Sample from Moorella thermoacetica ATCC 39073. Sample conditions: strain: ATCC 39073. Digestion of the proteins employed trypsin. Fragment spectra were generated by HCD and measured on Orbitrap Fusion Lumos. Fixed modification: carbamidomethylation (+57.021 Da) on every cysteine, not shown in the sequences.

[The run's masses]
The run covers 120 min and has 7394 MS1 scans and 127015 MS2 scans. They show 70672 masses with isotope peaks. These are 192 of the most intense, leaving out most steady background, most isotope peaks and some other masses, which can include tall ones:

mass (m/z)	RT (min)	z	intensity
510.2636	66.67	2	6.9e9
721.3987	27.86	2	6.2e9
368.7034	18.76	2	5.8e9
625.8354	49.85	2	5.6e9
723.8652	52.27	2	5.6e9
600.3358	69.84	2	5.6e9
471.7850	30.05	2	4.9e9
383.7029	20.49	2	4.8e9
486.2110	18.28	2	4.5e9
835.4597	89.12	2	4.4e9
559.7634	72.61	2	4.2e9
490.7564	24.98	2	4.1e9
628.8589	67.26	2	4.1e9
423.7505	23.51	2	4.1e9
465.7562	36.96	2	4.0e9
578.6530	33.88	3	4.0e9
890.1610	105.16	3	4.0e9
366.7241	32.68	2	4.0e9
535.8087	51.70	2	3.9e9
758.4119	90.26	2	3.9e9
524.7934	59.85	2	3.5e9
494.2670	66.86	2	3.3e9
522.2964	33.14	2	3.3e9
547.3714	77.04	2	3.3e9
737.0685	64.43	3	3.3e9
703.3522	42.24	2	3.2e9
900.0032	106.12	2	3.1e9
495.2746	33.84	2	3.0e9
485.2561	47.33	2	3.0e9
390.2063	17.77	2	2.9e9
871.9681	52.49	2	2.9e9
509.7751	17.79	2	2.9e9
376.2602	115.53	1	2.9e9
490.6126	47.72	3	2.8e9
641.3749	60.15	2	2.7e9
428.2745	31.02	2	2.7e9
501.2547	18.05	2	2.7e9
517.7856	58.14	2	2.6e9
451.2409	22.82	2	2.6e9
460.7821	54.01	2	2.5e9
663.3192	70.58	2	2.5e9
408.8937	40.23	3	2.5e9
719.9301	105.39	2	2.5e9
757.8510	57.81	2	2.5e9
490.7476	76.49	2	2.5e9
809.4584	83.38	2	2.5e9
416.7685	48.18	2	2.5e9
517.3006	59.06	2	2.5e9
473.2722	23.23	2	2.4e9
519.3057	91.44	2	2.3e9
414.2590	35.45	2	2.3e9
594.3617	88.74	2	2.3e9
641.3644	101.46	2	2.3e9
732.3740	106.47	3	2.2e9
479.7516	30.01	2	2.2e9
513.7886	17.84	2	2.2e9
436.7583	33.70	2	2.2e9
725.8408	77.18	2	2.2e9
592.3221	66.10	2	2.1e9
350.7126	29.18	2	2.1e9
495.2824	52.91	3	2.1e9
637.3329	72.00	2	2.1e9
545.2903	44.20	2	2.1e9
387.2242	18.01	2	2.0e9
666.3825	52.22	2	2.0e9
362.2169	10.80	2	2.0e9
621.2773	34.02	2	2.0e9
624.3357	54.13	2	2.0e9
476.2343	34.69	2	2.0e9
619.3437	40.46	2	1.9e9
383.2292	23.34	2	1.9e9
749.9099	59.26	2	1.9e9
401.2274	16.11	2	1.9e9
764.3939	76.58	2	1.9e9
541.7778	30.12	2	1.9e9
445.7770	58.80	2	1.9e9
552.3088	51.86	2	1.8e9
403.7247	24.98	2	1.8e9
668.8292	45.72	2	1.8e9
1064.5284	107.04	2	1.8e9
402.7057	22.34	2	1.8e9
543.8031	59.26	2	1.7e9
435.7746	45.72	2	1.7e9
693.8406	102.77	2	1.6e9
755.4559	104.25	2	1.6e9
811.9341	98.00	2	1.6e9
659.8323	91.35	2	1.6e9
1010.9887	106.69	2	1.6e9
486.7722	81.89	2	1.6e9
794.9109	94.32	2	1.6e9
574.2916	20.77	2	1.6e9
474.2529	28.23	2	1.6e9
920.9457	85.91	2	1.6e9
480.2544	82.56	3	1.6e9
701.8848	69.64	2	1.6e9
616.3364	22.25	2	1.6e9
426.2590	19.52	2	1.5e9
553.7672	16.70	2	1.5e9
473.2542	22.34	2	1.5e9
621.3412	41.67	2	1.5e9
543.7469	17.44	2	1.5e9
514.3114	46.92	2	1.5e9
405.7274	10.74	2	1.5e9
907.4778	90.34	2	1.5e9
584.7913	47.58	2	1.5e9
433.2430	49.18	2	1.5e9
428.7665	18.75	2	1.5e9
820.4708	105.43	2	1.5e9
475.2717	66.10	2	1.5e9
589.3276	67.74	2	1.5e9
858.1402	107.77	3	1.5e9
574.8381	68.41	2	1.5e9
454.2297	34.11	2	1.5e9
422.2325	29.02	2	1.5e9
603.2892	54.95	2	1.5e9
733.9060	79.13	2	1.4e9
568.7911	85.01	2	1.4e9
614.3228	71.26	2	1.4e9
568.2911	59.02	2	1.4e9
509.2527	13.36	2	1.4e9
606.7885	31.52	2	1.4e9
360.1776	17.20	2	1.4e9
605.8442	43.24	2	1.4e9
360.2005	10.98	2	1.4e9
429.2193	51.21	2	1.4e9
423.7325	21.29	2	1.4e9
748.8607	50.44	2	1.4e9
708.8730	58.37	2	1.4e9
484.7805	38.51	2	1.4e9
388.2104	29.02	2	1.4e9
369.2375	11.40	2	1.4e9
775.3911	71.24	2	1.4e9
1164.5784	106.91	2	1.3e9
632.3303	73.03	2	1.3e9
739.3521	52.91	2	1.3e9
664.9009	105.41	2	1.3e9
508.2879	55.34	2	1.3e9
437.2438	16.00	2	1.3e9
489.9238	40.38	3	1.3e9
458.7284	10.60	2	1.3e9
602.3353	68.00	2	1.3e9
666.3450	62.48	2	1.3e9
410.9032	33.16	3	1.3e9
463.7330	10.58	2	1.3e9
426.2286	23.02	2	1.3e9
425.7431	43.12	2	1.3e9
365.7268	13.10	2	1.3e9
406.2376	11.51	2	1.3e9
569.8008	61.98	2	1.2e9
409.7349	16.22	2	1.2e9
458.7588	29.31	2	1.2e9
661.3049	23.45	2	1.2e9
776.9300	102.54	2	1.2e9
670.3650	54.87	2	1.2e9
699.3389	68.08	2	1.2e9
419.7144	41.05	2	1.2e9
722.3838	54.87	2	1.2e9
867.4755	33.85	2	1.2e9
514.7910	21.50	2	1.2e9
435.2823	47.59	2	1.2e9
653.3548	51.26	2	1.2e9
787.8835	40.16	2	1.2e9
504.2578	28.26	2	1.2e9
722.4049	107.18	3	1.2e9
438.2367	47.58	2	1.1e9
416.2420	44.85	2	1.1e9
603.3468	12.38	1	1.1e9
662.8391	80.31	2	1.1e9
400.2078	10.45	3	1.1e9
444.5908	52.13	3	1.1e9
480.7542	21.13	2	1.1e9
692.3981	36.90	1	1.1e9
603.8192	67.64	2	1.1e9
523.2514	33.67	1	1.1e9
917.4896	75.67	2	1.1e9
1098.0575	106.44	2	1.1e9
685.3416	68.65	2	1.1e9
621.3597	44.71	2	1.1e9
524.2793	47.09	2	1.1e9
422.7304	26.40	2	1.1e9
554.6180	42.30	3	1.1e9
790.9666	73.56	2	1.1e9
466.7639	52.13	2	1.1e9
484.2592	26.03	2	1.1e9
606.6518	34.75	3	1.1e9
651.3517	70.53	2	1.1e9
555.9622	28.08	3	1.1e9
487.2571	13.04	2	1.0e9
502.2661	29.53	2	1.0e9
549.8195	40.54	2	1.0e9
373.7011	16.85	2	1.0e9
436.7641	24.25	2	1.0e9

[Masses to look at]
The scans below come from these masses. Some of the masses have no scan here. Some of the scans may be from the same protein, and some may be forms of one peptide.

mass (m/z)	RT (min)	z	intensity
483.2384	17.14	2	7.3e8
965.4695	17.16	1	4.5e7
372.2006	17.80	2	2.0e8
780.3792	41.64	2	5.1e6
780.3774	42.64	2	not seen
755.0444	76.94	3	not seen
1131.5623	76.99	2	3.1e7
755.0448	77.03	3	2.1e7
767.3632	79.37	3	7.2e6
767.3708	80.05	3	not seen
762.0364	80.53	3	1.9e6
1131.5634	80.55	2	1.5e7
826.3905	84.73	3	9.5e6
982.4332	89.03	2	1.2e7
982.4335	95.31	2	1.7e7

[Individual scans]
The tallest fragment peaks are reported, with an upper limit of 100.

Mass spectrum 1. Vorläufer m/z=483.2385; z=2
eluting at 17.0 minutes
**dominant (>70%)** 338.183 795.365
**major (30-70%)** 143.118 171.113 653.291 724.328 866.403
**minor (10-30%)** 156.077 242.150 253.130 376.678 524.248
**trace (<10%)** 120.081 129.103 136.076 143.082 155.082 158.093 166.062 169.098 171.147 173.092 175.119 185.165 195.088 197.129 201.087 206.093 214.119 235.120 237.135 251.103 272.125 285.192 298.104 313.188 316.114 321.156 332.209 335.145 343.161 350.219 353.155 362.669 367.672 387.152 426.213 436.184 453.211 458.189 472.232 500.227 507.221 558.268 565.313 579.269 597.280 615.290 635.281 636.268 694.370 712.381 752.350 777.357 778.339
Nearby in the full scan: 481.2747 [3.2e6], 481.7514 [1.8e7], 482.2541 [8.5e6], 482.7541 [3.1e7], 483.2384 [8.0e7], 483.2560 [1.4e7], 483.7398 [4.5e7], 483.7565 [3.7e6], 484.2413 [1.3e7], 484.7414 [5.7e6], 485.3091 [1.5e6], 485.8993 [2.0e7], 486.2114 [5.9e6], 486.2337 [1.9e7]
Peptide: VAAAEADYR (confident)
Source protein: N-terminal methylation protein (Moth_1551, Q2RI79)
Interpreted peaks:
| m/z | ion |
|---|---|
| 175.119 | y1 |
| 338.183 | y2 |
| 453.211 | y3 |
| 524.248 | y4 |
| 653.291 | y5 |
| 724.328 | y6 |
| 362.669 | y6^2 |
| 795.365 | y7 |
| 866.403 | y8 |
| 171.113 | b2 |
| 242.150 | b3 |
| 313.188 | b4 |
| 158.093 | y1-NH3 |
| 321.156 | y2-NH3 |
| 436.184 | y3-NH3 |
| 507.221 | y4-NH3 |
| 635.281 | y5-H2O |
| 636.268 | y5-NH3 |
| 777.357 | y7-H2O |
| 778.339 | y7-NH3 |
| 143.118 | a2 |
| 285.192 | a4 |
| 143.082 | int AA |
| 173.092 | int AE-CO |
| 201.087 | int AE |
| 214.119 | int AAA |
| 272.125 | int AAE |
| 298.104 | int EAD-H2O |
| 316.114 | int EAD |
| 343.161 | int AAAE |
| 387.152 | int AEAD |
| 136.076 | Y immonium |

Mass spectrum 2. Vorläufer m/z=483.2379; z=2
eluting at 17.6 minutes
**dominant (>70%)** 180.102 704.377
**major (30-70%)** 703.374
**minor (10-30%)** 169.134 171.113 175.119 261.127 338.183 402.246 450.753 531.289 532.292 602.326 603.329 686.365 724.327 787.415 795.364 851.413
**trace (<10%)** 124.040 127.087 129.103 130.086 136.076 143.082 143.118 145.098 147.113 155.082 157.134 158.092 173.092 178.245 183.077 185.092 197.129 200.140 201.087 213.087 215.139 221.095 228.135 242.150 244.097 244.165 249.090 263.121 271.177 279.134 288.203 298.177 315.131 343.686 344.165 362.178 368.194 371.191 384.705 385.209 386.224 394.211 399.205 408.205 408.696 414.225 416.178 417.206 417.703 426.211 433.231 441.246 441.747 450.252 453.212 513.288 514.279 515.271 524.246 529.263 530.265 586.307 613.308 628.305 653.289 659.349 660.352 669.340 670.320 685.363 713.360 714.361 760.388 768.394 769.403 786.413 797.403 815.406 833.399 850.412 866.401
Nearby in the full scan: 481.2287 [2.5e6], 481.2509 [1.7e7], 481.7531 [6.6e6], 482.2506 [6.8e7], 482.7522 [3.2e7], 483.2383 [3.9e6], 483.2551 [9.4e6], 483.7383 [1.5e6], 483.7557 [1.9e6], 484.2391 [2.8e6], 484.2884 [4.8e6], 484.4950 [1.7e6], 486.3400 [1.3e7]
The same precursor as scan 1. Recurring here: scan 1's y1, y2, y3, y4, y5, y6, y7 and y8.
Peptide: VAAAEADYR (confident)
Source protein: N-terminal methylation protein (Moth_1551, Q2RI79)
Interpreted peaks:
| m/z | ion |
|---|---|
| 175.119 | y1 |
| 338.183 | y2 |
| 453.212 | y3 |
| 524.246 | y4 |
| 653.289 | y5 |
| 724.327 | y6 |
| 795.364 | y7 |
| 866.401 | y8 |
| 171.113 | b2 |
| 242.150 | b3 |
| 158.092 | y1-NH3 |
| 143.118 | a2 |
| 136.076 | Y immonium |
Probable co-eluting peptide: LM[+15.9949]TAENIR/2 at m/z 482.25, with b2 261.127, y2 288.203, b3 362.178, y3 402.246, y4 531.289, y5 602.326, y6 703.374, y7 850.412

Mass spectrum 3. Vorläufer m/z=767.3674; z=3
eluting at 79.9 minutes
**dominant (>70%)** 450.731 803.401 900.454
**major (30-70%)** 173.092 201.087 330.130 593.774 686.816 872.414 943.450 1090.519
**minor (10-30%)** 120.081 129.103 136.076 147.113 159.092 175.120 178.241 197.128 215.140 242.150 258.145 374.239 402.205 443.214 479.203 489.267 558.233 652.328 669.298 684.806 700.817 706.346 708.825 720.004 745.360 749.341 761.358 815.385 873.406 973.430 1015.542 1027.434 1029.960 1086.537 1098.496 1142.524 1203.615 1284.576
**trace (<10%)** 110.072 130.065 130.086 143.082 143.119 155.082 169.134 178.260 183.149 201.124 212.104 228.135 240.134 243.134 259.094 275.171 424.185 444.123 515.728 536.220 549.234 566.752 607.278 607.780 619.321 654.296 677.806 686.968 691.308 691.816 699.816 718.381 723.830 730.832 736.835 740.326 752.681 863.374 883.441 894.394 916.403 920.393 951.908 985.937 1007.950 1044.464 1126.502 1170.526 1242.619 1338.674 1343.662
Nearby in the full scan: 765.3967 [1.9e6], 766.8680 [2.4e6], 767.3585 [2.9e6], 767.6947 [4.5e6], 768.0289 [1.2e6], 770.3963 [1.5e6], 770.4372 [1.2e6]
Peptide: AAVLNAYTDTGVWPPSSTAQGR and a potassium ion in place of a proton (+37.956 Da), position not fixed by the fragments (probable)
Source protein: N-terminal methylation protein (Moth_1551, Q2RI79)
Interpreted peaks:
| m/z | ion |
|---|---|
| 175.120 | y1 |
| 619.321 | y6 |
| 706.346 | y7 |
| 803.401 | y8 |
| 402.205 | y8^2 |
| 900.454 | y9 |
| 450.731 | y9^2 |
| 1086.537 | y10 |
| 1242.619 | y12 |
| 1343.662 | y13 |
| 916.403 | y17^2 |
| 973.430 | y18^2 |
| 1029.960 | y19^2 |
| 720.004 | y20^3 |
| 143.082 | b2 |
| 242.150 | b3 |
| 883.441 | y9-NH3 |
| 740.326 | y14-NH3^2 |
| 761.358 | precursor-H2O^3 |
| 240.134 | int TGV-H2O |
| 258.145 | int TGV |
| 136.076 | Y immonium |
| 159.092 | W immonium |

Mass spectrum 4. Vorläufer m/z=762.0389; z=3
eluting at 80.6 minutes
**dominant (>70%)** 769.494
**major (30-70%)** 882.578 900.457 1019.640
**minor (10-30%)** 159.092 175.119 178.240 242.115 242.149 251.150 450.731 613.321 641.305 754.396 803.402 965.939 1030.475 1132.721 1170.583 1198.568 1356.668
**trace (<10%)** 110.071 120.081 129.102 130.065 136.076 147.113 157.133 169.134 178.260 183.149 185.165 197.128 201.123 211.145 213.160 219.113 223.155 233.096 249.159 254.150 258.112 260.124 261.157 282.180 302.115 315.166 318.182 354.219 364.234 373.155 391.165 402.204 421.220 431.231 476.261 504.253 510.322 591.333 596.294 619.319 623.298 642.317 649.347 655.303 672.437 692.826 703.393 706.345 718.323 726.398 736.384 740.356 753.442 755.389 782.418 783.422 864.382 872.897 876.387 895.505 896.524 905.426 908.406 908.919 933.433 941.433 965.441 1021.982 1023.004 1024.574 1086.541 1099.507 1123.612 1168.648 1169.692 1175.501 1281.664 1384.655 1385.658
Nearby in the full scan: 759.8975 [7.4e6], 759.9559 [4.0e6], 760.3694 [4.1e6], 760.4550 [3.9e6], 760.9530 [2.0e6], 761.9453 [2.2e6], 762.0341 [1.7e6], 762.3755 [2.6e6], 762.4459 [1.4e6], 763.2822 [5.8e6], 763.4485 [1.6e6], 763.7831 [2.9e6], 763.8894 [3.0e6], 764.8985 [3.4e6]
Relative to scan 3, the neutral mass is about 15.99 Da lighter. The peaks in common include scan 3's y1, y6, y7, y8, y8^2, y9, y9^2 and y10. Shifted by that mass, divided by the ion's charge: that scan's y17^2 to 908.406, y18^2 to 965.441, y19^2 to 1021.982.
Peptide: AAVLNAYTDTGVWPPSSTAQGR with a sodium ion in place of a proton (+21.982 Da); the site is not settled (probable)
Source protein: N-terminal methylation protein (Moth_1551, Q2RI79)
Interpreted peaks:
| m/z | ion |
|---|---|
| 175.119 | y1 |
| 431.231 | y4 |
| 619.319 | y6 |
| 706.345 | y7 |
| 803.402 | y8 |
| 402.204 | y8^2 |
| 900.457 | y9 |
| 450.731 | y9^2 |
| 1086.541 | y10 |
| 872.897 | y16^2 |
| 908.406 | y17^2 |
| 965.441 | y18^2 |
| 1021.982 | y19^2 |
| 242.149 | b3 |
| 941.433 | b9 |
| 1099.507 | b11 |
| 1198.568 | b12 |
| 1384.655 | b13 |
| 864.382 | y16-NH3^2 |
| 1170.583 | a12 |
| 242.115 | int STA-H2O |
| 260.124 | int STA |
| 136.076 | Y immonium |
| 159.092 | W immonium |
| 965.939 | y18^2 iso1 |
| 1385.658 | b13 iso1 |

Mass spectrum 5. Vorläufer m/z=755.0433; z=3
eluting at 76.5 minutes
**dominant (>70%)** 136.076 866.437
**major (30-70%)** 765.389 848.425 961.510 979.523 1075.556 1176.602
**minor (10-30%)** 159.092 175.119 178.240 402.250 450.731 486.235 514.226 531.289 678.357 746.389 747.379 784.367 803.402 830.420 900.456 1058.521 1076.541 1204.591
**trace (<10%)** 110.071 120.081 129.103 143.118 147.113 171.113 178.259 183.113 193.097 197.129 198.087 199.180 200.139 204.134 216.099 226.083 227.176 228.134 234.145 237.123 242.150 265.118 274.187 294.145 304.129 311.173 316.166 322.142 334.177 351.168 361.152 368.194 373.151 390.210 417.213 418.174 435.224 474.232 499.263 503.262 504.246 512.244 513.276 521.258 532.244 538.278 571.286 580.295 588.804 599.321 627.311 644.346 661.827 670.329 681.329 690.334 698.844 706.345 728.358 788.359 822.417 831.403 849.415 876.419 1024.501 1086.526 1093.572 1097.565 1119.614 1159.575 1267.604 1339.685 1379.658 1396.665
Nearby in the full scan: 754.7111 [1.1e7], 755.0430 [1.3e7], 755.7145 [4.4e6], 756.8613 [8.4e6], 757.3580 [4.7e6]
Peptide: AAVLNAYTDTGVWPPSSTAQGR isolated at M+1 (likely)
Source protein: N-terminal methylation protein (Moth_1551, Q2RI79), if the peptide is right
Interpreted peaks:
| m/z | ion |
|---|---|
| 175.119 | y1 |
| 706.345 | y7 |
| 803.402 | y8 |
| 900.456 | y9 |
| 450.731 | y9^2 |
| 1086.526 | y10 |
| 242.150 | b3 |
| 1176.602 | b12 |
| 1159.575 | b12-NH3 |
| 136.076 | Y immonium |
| 159.092 | W immonium |

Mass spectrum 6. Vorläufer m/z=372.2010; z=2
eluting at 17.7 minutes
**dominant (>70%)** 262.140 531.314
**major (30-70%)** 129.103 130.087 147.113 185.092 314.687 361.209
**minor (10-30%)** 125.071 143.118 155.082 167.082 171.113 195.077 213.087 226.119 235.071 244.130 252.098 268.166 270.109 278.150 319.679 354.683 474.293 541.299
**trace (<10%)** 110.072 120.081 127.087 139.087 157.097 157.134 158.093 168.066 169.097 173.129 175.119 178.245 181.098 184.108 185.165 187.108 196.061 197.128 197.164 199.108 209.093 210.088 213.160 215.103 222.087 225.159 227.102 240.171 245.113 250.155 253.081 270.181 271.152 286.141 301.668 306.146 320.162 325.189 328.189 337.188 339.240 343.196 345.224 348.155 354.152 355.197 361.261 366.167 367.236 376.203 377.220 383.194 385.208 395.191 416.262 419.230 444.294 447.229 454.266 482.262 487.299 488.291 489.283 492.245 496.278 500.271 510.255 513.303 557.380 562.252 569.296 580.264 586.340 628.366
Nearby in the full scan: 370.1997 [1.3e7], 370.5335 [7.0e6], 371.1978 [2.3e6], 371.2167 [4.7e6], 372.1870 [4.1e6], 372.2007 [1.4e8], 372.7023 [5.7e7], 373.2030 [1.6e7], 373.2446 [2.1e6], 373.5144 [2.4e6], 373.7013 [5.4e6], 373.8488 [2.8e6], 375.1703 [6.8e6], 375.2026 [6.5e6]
Peptide: DPGLVDK (confident)
Source protein: N-terminal methylation protein (Moth_1551, Q2RI79)
Interpreted peaks:
| m/z | ion |
|---|---|
| 147.113 | y1 |
| 262.140 | y2 |
| 361.209 | y3 |
| 474.293 | y4 |
| 531.314 | y5 |
| 628.366 | y6 |
| 314.687 | y6^2 |
| 213.087 | b2 |
| 270.109 | b3 |
| 383.194 | b4 |
| 482.262 | b5 |
| 129.103 | y1-H2O |
| 130.087 | y1-NH3 |
| 244.130 | y2-H2O |
| 245.113 | y2-NH3 |
| 343.196 | y3-H2O |
| 513.303 | y5-H2O |
| 195.077 | b2-H2O |
| 252.098 | b3-H2O |
| 185.092 | a2 |
| 355.197 | a4 |
| 454.266 | a5 |
| 127.087 | int PG-CO |
| 143.118 | int GL-CO |
| 155.082 | int PG |
| 171.113 | int GL |
| 185.165 | int LV-CO |
| 187.108 | int VD-CO |
| 213.160 | int LV |
| 215.103 | int VD |
| 268.166 | int PGL |
| 270.181 | int GLV |
| 328.189 | int LVD |
| 367.236 | int PGLV |
| 385.208 | int GLVD |

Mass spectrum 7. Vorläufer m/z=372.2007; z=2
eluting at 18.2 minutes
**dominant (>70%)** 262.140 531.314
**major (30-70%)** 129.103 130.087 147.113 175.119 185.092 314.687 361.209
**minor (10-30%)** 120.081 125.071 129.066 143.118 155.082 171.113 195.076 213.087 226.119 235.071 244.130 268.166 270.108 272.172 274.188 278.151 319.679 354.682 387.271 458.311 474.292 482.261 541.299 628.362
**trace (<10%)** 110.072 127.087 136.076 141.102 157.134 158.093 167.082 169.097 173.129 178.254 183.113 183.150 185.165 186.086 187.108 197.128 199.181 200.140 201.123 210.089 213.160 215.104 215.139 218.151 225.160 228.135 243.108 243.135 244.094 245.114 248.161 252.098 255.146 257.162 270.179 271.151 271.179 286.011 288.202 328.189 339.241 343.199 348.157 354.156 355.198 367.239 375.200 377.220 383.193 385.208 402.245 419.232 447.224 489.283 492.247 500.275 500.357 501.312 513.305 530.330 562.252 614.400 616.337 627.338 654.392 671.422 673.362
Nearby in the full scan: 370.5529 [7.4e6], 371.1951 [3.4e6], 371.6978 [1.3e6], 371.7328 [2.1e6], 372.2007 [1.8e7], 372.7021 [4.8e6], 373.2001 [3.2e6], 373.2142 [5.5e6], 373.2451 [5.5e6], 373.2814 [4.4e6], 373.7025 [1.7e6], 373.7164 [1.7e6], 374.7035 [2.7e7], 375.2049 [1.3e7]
The same precursor as scan 6 and at about the same time. Recurring here: scan 6's b5, y1, y2, y3, y4, y5, y6 and y6^2.
Peptide: DPGLVDK (confident)
Source protein: N-terminal methylation protein (Moth_1551, Q2RI79)
Interpreted peaks:
| m/z | ion |
|---|---|
| 147.113 | y1 |
| 262.140 | y2 |
| 361.209 | y3 |
| 474.292 | y4 |
| 531.314 | y5 |
| 628.362 | y6 |
| 314.687 | y6^2 |
| 213.087 | b2 |
| 270.108 | b3 |
| 383.193 | b4 |
| 482.261 | b5 |
| 129.103 | y1-H2O |
| 130.087 | y1-NH3 |
| 244.130 | y2-H2O |
| 245.114 | y2-NH3 |
| 343.199 | y3-H2O |
| 513.305 | y5-H2O |
| 195.076 | b2-H2O |
| 252.098 | b3-H2O |
| 185.092 | a2 |
| 355.198 | a4 |
| 127.087 | int PG-CO |
| 143.118 | int GL-CO |
| 155.082 | int PG |
| 171.113 | int GL |
| 185.165 | int LV-CO |
| 187.108 | int VD-CO |
| 213.160 | int LV |
| 215.104 | int VD |
| 268.166 | int PGL |
| 270.179 | int GLV |
| 328.189 | int LVD |
| 385.208 | int GLVD |
Probable co-eluting peptide: AGNIIVR/2 at m/z 371.73, with b2 129.066, y1 175.119, b3 243.108, y2 274.188, y3 387.271, y4 500.357, y5 614.400, y6 671.422

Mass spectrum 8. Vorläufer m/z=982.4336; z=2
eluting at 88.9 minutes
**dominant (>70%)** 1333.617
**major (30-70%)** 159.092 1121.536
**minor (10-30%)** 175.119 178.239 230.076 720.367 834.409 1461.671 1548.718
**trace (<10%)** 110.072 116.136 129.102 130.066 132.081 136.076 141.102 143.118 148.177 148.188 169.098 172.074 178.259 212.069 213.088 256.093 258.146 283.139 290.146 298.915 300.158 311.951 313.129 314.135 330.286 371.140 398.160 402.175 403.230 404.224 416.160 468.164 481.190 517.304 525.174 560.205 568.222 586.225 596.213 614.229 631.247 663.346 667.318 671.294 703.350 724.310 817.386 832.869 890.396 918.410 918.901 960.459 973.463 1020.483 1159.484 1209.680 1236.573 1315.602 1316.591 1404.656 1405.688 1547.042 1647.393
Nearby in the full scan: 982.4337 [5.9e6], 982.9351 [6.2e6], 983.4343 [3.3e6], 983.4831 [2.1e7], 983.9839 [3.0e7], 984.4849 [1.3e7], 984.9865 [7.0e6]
Peptide: NN[+0.9840]WSGAPDTWNGPYLDR (likely) or N[+0.9840]NWSGAPDTWNGPYLDR (unlikely)
Same sequence; the site is what is uncertain.
Source protein: N-terminal methylation protein (Moth_1551, Q2RI79)
Interpreted peaks (first sequence):
| m/z | ion |
|---|---|
| 175.119 | y1 |
| 290.146 | y2 |
| 403.230 | y3 |
| 663.346 | y5 |
| 720.367 | y6 |
| 834.409 | y7 |
| 1020.483 | y8 |
| 1121.536 | y9 |
| 1236.573 | y10 |
| 1333.617 | y11 |
| 667.318 | y11^2 |
| 1404.656 | y12 |
| 1461.671 | y13 |
| 1548.718 | y14 |
| 230.076 | b2 |
| 416.160 | b3 |
| 560.205 | b5 |
| 631.247 | b6 |
| 817.386 | y7-NH3 |
| 1315.602 | y11-H2O |
| 1316.591 | y11-NH3 |
| 212.069 | b2-H2O |
| 141.102 | int AP-CO |
| 169.098 | int AP |
| 213.088 | int PD |
| 314.135 | int PDT |
| 402.175 | int TWN |
| 136.076 | Y immonium |
| 159.092 | W immonium |

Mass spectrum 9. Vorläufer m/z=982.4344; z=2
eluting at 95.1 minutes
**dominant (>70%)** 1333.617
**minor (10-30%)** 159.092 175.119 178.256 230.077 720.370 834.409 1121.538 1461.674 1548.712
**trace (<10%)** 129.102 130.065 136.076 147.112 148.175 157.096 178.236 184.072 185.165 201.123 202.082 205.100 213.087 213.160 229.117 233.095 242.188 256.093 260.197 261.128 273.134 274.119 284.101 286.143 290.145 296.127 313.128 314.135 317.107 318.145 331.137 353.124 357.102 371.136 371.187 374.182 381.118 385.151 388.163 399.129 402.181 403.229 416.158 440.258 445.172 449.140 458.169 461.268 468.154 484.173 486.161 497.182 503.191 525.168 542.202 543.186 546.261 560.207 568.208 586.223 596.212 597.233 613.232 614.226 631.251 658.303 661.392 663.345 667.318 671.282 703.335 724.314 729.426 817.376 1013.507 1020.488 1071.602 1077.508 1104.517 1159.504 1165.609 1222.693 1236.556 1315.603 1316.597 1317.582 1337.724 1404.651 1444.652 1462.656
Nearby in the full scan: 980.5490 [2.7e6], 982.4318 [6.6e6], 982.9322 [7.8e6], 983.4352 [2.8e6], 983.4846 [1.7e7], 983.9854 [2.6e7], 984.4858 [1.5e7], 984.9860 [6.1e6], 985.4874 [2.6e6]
Peptide: NN[+0.9840]WSGAPDTWNGPYLDR (probable) or N[+0.9840]NWSGAPDTWNGPYLDR (unlikely)
Same sequence; the site is what is uncertain.
Source protein: N-terminal methylation protein (Moth_1551, Q2RI79)
Interpreted peaks (first sequence):
| m/z | ion |
|---|---|
| 175.119 | y1 |
| 290.145 | y2 |
| 403.229 | y3 |
| 663.345 | y5 |
| 720.370 | y6 |
| 834.409 | y7 |
| 1020.488 | y8 |
| 1121.538 | y9 |
| 1236.556 | y10 |
| 1333.617 | y11 |
| 667.318 | y11^2 |
| 1404.651 | y12 |
| 1461.674 | y13 |
| 1548.712 | y14 |
| 230.077 | b2 |
| 416.158 | b3 |
| 503.191 | b4 |
| 560.207 | b5 |
| 631.251 | b6 |
| 703.335 | y6-NH3 |
| 817.376 | y7-NH3 |
| 1104.517 | y9-NH3 |
| 1315.603 | y11-H2O |
| 1316.597 | y11-NH3 |
| 658.303 | y11-H2O^2 |
| 1444.652 | y13-NH3 |
| 399.129 | b3-NH3 |
| 486.161 | b4-NH3 |
| 542.202 | b5-H2O |
| 543.186 | b5-NH3 |
| 613.232 | b6-H2O |
| 614.226 | b6-NH3 |
| 202.082 | a2 |
| 388.163 | a3 |
| 201.123 | int LD-CO |
| 213.087 | int PD |
| 229.117 | int LD |
| 274.119 | int WS |
| 296.127 | int PDT-H2O |
| 313.128 | int WSG-H2O |
| 314.135 | int PDT |
| 318.145 | int GPY |
| 331.137 | int WSG |
| 671.282 | int PDTWNG |
| 136.076 | Y immonium |
| 159.092 | W immonium |

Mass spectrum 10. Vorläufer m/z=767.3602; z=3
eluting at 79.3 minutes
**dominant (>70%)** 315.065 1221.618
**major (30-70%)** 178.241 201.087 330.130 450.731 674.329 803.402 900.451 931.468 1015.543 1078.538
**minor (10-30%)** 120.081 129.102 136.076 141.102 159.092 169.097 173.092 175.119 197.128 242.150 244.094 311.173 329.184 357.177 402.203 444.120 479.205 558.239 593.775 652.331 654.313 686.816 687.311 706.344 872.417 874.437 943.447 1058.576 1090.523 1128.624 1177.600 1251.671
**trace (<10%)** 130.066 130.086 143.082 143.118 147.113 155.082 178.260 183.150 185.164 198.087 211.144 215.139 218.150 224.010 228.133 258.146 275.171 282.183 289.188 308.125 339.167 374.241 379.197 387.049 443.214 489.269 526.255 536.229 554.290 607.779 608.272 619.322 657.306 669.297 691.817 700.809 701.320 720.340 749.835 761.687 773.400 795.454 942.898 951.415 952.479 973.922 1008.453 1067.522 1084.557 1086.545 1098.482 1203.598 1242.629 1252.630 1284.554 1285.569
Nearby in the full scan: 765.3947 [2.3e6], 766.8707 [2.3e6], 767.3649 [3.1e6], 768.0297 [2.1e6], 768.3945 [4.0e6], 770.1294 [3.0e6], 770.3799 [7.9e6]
Peptide: AAVLNAYTDTGVWPPSSTAQGR plus a calcium ion in place of two protons (+37.947 Da), site not determined (possible)
Source protein: N-terminal methylation protein (Moth_1551, Q2RI79), if the peptide is right
Interpreted peaks:
| m/z | ion |
|---|---|
| 175.119 | y1 |
| 619.322 | y6 |
| 706.344 | y7 |
| 803.402 | y8 |
| 402.203 | y8^2 |
| 900.451 | y9 |
| 450.731 | y9^2 |
| 1086.545 | y10 |
| 1242.629 | y12 |
| 143.082 | b2 |
| 242.150 | b3 |
| 761.687 | precursor-NH3^3 |
| 136.076 | Y immonium |
| 159.092 | W immonium |

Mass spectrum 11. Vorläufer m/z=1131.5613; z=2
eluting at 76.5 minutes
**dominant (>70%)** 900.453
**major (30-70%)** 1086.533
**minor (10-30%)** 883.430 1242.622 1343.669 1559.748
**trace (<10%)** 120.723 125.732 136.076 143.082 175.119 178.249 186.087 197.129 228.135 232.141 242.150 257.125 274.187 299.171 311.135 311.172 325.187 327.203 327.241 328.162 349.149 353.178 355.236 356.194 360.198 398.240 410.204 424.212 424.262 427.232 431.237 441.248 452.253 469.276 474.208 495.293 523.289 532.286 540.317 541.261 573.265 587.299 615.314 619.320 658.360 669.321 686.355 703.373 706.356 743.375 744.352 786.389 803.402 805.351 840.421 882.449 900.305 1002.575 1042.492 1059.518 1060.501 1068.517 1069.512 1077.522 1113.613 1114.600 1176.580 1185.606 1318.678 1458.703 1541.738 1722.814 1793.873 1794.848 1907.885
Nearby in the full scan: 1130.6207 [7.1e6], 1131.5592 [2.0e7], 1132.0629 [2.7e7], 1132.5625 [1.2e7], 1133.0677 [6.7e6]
Relative to scan 4, the neutral mass is about 21.99 Da lighter. Recurring here: scan 4's b3, y1, y4, y6, y7, y8, y9 and y10. Shifted by that mass: scan 4's b11 to 1077.522, b12 to 1176.580.
Peptide: AAVLNAYTDTGVWPPSSTAQGR (confident)
Source protein: N-terminal methylation protein (Moth_1551, Q2RI79)
Interpreted peaks:
| m/z | ion |
|---|---|
| 175.119 | y1 |
| 232.141 | y2 |
| 360.198 | y3 |
| 431.237 | y4 |
| 532.286 | y5 |
| 619.320 | y6 |
| 706.356 | y7 |
| 803.402 | y8 |
| 900.453 | y9 |
| 1086.533 | y10 |
| 1185.606 | y11 |
| 1242.622 | y12 |
| 1343.669 | y13 |
| 1458.703 | y14 |
| 1559.748 | y15 |
| 1722.814 | y16 |
| 1793.873 | y17 |
| 1907.885 | y18 |
| 143.082 | b2 |
| 242.150 | b3 |
| 355.236 | b4 |
| 469.276 | b5 |
| 540.317 | b6 |
| 703.373 | b7 |
| 1077.522 | b11 |
| 1176.580 | b12 |
| 882.449 | y9-H2O |
| 883.430 | y9-NH3 |
| 1068.517 | y10-H2O |
| 1069.512 | y10-NH3 |
| 1541.738 | y15-H2O |
| 452.253 | b5-NH3 |
| 523.289 | b6-NH3 |
| 686.355 | b7-NH3 |
| 1059.518 | b11-H2O |
| 1060.501 | b11-NH3 |
| 327.241 | a4 |
| 186.087 | int NA |
| 228.135 | int LN |
| 257.125 | int AQG |
| 299.171 | int LNA |
| 327.203 | int VLN |
| 349.149 | int NAY |
| 398.240 | int AVLN |
| 541.261 | int PPSSTA |
| 136.076 | Y immonium |

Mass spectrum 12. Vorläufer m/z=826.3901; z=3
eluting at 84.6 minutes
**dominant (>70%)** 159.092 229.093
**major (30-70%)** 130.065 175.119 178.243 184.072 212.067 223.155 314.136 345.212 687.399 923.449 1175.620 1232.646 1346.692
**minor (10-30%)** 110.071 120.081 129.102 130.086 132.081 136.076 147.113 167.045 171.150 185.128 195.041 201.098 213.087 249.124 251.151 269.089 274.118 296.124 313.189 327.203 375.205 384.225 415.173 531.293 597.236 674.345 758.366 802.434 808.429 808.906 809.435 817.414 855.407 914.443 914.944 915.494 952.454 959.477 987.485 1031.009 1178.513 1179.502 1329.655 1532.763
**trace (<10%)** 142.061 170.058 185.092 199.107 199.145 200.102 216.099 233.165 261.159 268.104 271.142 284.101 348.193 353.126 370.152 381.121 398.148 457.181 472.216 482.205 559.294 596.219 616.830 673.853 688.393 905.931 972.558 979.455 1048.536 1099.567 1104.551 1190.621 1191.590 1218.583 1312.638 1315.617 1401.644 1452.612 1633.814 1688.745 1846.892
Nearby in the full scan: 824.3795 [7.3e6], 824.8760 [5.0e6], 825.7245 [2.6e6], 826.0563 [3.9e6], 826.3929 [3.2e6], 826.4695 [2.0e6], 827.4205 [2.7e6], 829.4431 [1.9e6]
Peptide: NNWSGAPDTWNGPYLDRWPTK isolated at M+2 (confident)
Source protein: N-terminal methylation protein (Moth_1551, Q2RI79)
Interpreted peaks:
| m/z | ion |
|---|---|
| 147.113 | y1 |
| 345.212 | y3 |
| 531.293 | y4 |
| 687.399 | y5 |
| 802.434 | y6 |
| 915.494 | y7 |
| 1175.620 | y9 |
| 1232.646 | y10 |
| 616.830 | y10^2 |
| 1346.692 | y11 |
| 673.853 | y11^2 |
| 1532.763 | y12 |
| 1633.814 | y13 |
| 817.414 | y13^2 |
| 923.449 | y15^2 |
| 987.485 | y17^2 |
| 1031.009 | y18^2 |
| 229.093 | b2 |
| 415.173 | b3 |
| 129.102 | y1-H2O |
| 130.086 | y1-NH3 |
| 327.203 | y3-H2O |
| 1329.655 | y11-NH3 |
| 758.366 | y12-NH3^2 |
| 808.906 | y13-NH3^2 |
| 914.443 | y15-H2O^2 |
| 914.944 | y15-NH3^2 |
| 212.067 | b2-NH3 |
| 398.148 | b3-NH3 |
| 201.098 | a2 |
| 185.092 | int PD-CO |
| 199.107 | int PT |
| 213.087 | int PD |
| 216.099 | int SGA |
| 274.118 | int WS |
| 296.124 | int PDT-H2O |
| 314.136 | int PDT |
| 136.076 | Y immonium |
| 159.092 | W immonium |

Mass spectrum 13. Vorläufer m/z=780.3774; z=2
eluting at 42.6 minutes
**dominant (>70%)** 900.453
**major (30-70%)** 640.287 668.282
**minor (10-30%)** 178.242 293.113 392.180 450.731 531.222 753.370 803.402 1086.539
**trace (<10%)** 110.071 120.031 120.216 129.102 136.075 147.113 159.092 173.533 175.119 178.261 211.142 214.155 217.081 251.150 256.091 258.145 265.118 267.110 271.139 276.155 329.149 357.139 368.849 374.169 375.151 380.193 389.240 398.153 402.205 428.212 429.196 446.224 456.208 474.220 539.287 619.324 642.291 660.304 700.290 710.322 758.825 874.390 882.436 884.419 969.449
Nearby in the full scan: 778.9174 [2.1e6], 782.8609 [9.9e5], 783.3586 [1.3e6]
Compared with scan 11, the neutral mass is about 702.37 Da lighter. Recurring here: that scan's y1, y6, y8, y9 and y10. Shifted by that mass: that scan's b11 to 375.151 (b4 here), b12 to 474.220 (b5 here).
Peptide: TDTGVWPPSSTAQGR (confident)
Source protein: N-terminal methylation protein (Moth_1551, Q2RI79)
Interpreted peaks:
| m/z | ion |
|---|---|
| 175.119 | y1 |
| 619.324 | y6 |
| 803.402 | y8 |
| 402.205 | y8^2 |
| 900.453 | y9 |
| 450.731 | y9^2 |
| 1086.539 | y10 |
| 217.081 | b2 |
| 375.151 | b4 |
| 474.220 | b5 |
| 660.304 | b6 |
| 882.436 | y9-H2O |
| 357.139 | b4-H2O |
| 456.208 | b5-H2O |
| 642.291 | b6-H2O |
| 446.224 | a5 |
| 258.145 | int TGV |
| 159.092 | W immonium |

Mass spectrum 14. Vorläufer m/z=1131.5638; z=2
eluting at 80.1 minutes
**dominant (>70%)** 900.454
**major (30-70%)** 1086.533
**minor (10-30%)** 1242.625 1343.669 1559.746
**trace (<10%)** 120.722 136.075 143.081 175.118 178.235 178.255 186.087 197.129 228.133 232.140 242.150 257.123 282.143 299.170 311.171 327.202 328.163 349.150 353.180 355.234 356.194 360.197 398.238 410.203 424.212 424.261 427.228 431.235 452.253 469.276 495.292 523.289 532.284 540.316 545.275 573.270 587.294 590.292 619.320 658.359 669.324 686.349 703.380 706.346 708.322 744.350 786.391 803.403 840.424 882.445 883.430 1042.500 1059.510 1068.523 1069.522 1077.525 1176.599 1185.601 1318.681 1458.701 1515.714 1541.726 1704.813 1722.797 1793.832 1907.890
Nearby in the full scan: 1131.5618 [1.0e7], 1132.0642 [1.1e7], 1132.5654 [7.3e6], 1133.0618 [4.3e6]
Same precursor as scan 11, but 4 min later. The peaks in common include that scan's y10, y11, y12, y13, y14, y15, y16 and y18.
Peptide: AAVLNAYTDTGVWPPSSTAQGR (confident)
Source protein: N-terminal methylation protein (Moth_1551, Q2RI79)
Interpreted peaks:
| m/z | ion |
|---|---|
| 175.118 | y1 |
| 232.140 | y2 |
| 360.197 | y3 |
| 431.235 | y4 |
| 532.284 | y5 |
| 619.320 | y6 |
| 706.346 | y7 |
| 803.403 | y8 |
| 900.454 | y9 |
| 1086.533 | y10 |
| 1185.601 | y11 |
| 1242.625 | y12 |
| 1343.669 | y13 |
| 1458.701 | y14 |
| 1559.746 | y15 |
| 1722.797 | y16 |
| 1793.832 | y17 |
| 1907.890 | y18 |
| 143.081 | b2 |
| 242.150 | b3 |
| 355.234 | b4 |
| 469.276 | b5 |
| 540.316 | b6 |
| 703.380 | b7 |
| 1077.525 | b11 |
| 1176.599 | b12 |
| 882.445 | y9-H2O |
| 883.430 | y9-NH3 |
| 1068.523 | y10-H2O |
| 1541.726 | y15-H2O |
| 1704.813 | y16-H2O |
| 452.253 | b5-NH3 |
| 523.289 | b6-NH3 |
| 686.349 | b7-NH3 |
| 1059.510 | b11-H2O |
| 186.087 | int NA |
| 228.133 | int LN |
| 257.123 | int AQG |
| 282.143 | int PPS |
| 299.170 | int LNA |
| 327.202 | int VLN |
| 349.150 | int NAY |
| 398.238 | int AVLN |
| 136.075 | Y immonium |
| 1069.522 | y10-H2O iso1 |

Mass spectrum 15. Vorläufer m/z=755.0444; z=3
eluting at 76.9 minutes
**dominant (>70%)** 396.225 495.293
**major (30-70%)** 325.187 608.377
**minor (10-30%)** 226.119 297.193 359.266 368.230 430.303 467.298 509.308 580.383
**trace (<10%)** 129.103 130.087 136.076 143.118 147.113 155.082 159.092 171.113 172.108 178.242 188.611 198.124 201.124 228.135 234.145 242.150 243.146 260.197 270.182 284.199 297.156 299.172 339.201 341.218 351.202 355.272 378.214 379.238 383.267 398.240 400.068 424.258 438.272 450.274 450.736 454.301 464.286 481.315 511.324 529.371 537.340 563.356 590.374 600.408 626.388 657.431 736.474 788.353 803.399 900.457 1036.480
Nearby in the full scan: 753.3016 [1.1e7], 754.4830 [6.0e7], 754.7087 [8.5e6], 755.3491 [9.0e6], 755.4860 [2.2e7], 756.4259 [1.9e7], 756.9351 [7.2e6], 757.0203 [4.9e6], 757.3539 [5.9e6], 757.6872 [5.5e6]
Peptide: AAVLNAYTDTGVWPPSSTAQGR isolated at M+1 (unlikely)
Source protein: N-terminal methylation protein (Moth_1551, Q2RI79), if the peptide is right
Interpreted peaks:
| m/z | ion |
|---|---|
| 803.399 | y8 |
| 900.457 | y9 |
| 450.736 | y9^2 |
| 242.150 | b3 |
| 136.076 | Y immonium |
| 159.092 | W immonium |

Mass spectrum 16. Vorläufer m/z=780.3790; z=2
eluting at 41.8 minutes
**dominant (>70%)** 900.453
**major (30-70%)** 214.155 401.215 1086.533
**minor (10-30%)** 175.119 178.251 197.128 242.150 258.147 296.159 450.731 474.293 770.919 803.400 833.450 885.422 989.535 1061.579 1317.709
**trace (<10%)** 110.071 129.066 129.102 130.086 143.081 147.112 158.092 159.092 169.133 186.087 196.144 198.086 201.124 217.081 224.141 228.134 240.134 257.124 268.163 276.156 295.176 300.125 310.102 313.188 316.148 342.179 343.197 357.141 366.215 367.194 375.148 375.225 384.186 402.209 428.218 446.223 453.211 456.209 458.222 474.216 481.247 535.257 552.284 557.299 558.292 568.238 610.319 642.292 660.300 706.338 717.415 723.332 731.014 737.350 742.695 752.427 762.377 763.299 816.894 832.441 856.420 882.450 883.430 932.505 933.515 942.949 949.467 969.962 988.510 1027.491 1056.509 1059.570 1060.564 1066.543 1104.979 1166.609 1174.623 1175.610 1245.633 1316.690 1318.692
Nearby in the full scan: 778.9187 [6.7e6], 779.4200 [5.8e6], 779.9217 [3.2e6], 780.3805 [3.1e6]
Same precursor as scan 13. The peaks in common include that scan's b5, b6, y1, y8, y8^2, y9, y9^2 and y10.
Peptide: TDTGVWPPSSTAQGR (confident)
Source protein: N-terminal methylation protein (Moth_1551, Q2RI79)
Interpreted peaks:
| m/z | ion |
|---|---|
| 175.119 | y1 |
| 803.400 | y8 |
| 402.209 | y8^2 |
| 900.453 | y9 |
| 450.731 | y9^2 |
| 1086.533 | y10 |
| 217.081 | b2 |
| 375.148 | b4 |
| 474.216 | b5 |
| 660.300 | b6 |
| 158.092 | y1-NH3 |
| 882.450 | y9-H2O |
| 883.430 | y9-NH3 |
| 535.257 | y10-NH3^2 |
| 357.141 | b4-H2O |
| 456.209 | b5-H2O |
| 642.292 | b6-H2O |
| 446.223 | a5 |
| 240.134 | int TGV-H2O |
| 257.124 | int AQG |
| 258.147 | int TGV |
| 159.092 | W immonium |

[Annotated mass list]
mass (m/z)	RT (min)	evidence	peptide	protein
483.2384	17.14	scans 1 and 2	VAAAEADYR	N-terminal methylation protein (Q2RI79)
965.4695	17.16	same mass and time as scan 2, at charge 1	VAAAEADYR	N-terminal methylation protein (Q2RI79)
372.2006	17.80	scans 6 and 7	DPGLVDK	N-terminal methylation protein (Q2RI79)
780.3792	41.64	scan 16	TDTGVWPPSSTAQGR	N-terminal methylation protein (Q2RI79)
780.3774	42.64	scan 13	TDTGVWPPSSTAQGR	N-terminal methylation protein (Q2RI79)
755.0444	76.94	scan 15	AAVLNAYTDTGVWPPSSTAQGR isolated at M+1 (only a guess)	N-terminal methylation protein (Q2RI79), if the peptide is right
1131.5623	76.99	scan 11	AAVLNAYTDTGVWPPSSTAQGR	N-terminal methylation protein (Q2RI79)
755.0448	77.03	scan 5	AAVLNAYTDTGVWPPSSTAQGR isolated at M+1 (uncertain)	N-terminal methylation protein (Q2RI79), if the peptide is right
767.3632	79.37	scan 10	AAVLNAYTDTGVWPPSSTAQGR with a calcium ion in place of two protons (+37.947 Da); the site is not settled (only a guess)	N-terminal methylation protein (Q2RI79), if the peptide is right
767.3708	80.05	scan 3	AAVLNAYTDTGVWPPSSTAQGR with a potassium ion in place of a proton (+37.956 Da) (unlocalised)	N-terminal methylation protein (Q2RI79)
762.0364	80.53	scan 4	AAVLNAYTDTGVWPPSSTAQGR + a sodium ion in place of a proton (+21.982 Da) (site open)	N-terminal methylation protein (Q2RI79)
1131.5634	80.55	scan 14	AAVLNAYTDTGVWPPSSTAQGR	N-terminal methylation protein (Q2RI79)
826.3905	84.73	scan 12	NNWSGAPDTWNGPYLDRWPTK isolated at M+2	N-terminal methylation protein (Q2RI79)
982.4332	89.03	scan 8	NN[+0.9840]WSGAPDTWNGPYLDR (site uncertain)	N-terminal methylation protein (Q2RI79)
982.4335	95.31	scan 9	NN[+0.9840]WSGAPDTWNGPYLDR (site uncertain)	N-terminal methylation protein (Q2RI79)

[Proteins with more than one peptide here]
- Scans 1, 2, 3, 4, 6, 7, 8, 9, 11, 12, 13, 14 and 16: 6 peptides of N-terminal methylation protein (Moth_1551, Q2RI79). These scans cover residues 46-54 and 58-107 of its 171 residues. Scans 5, 10 and 15 may belong here too.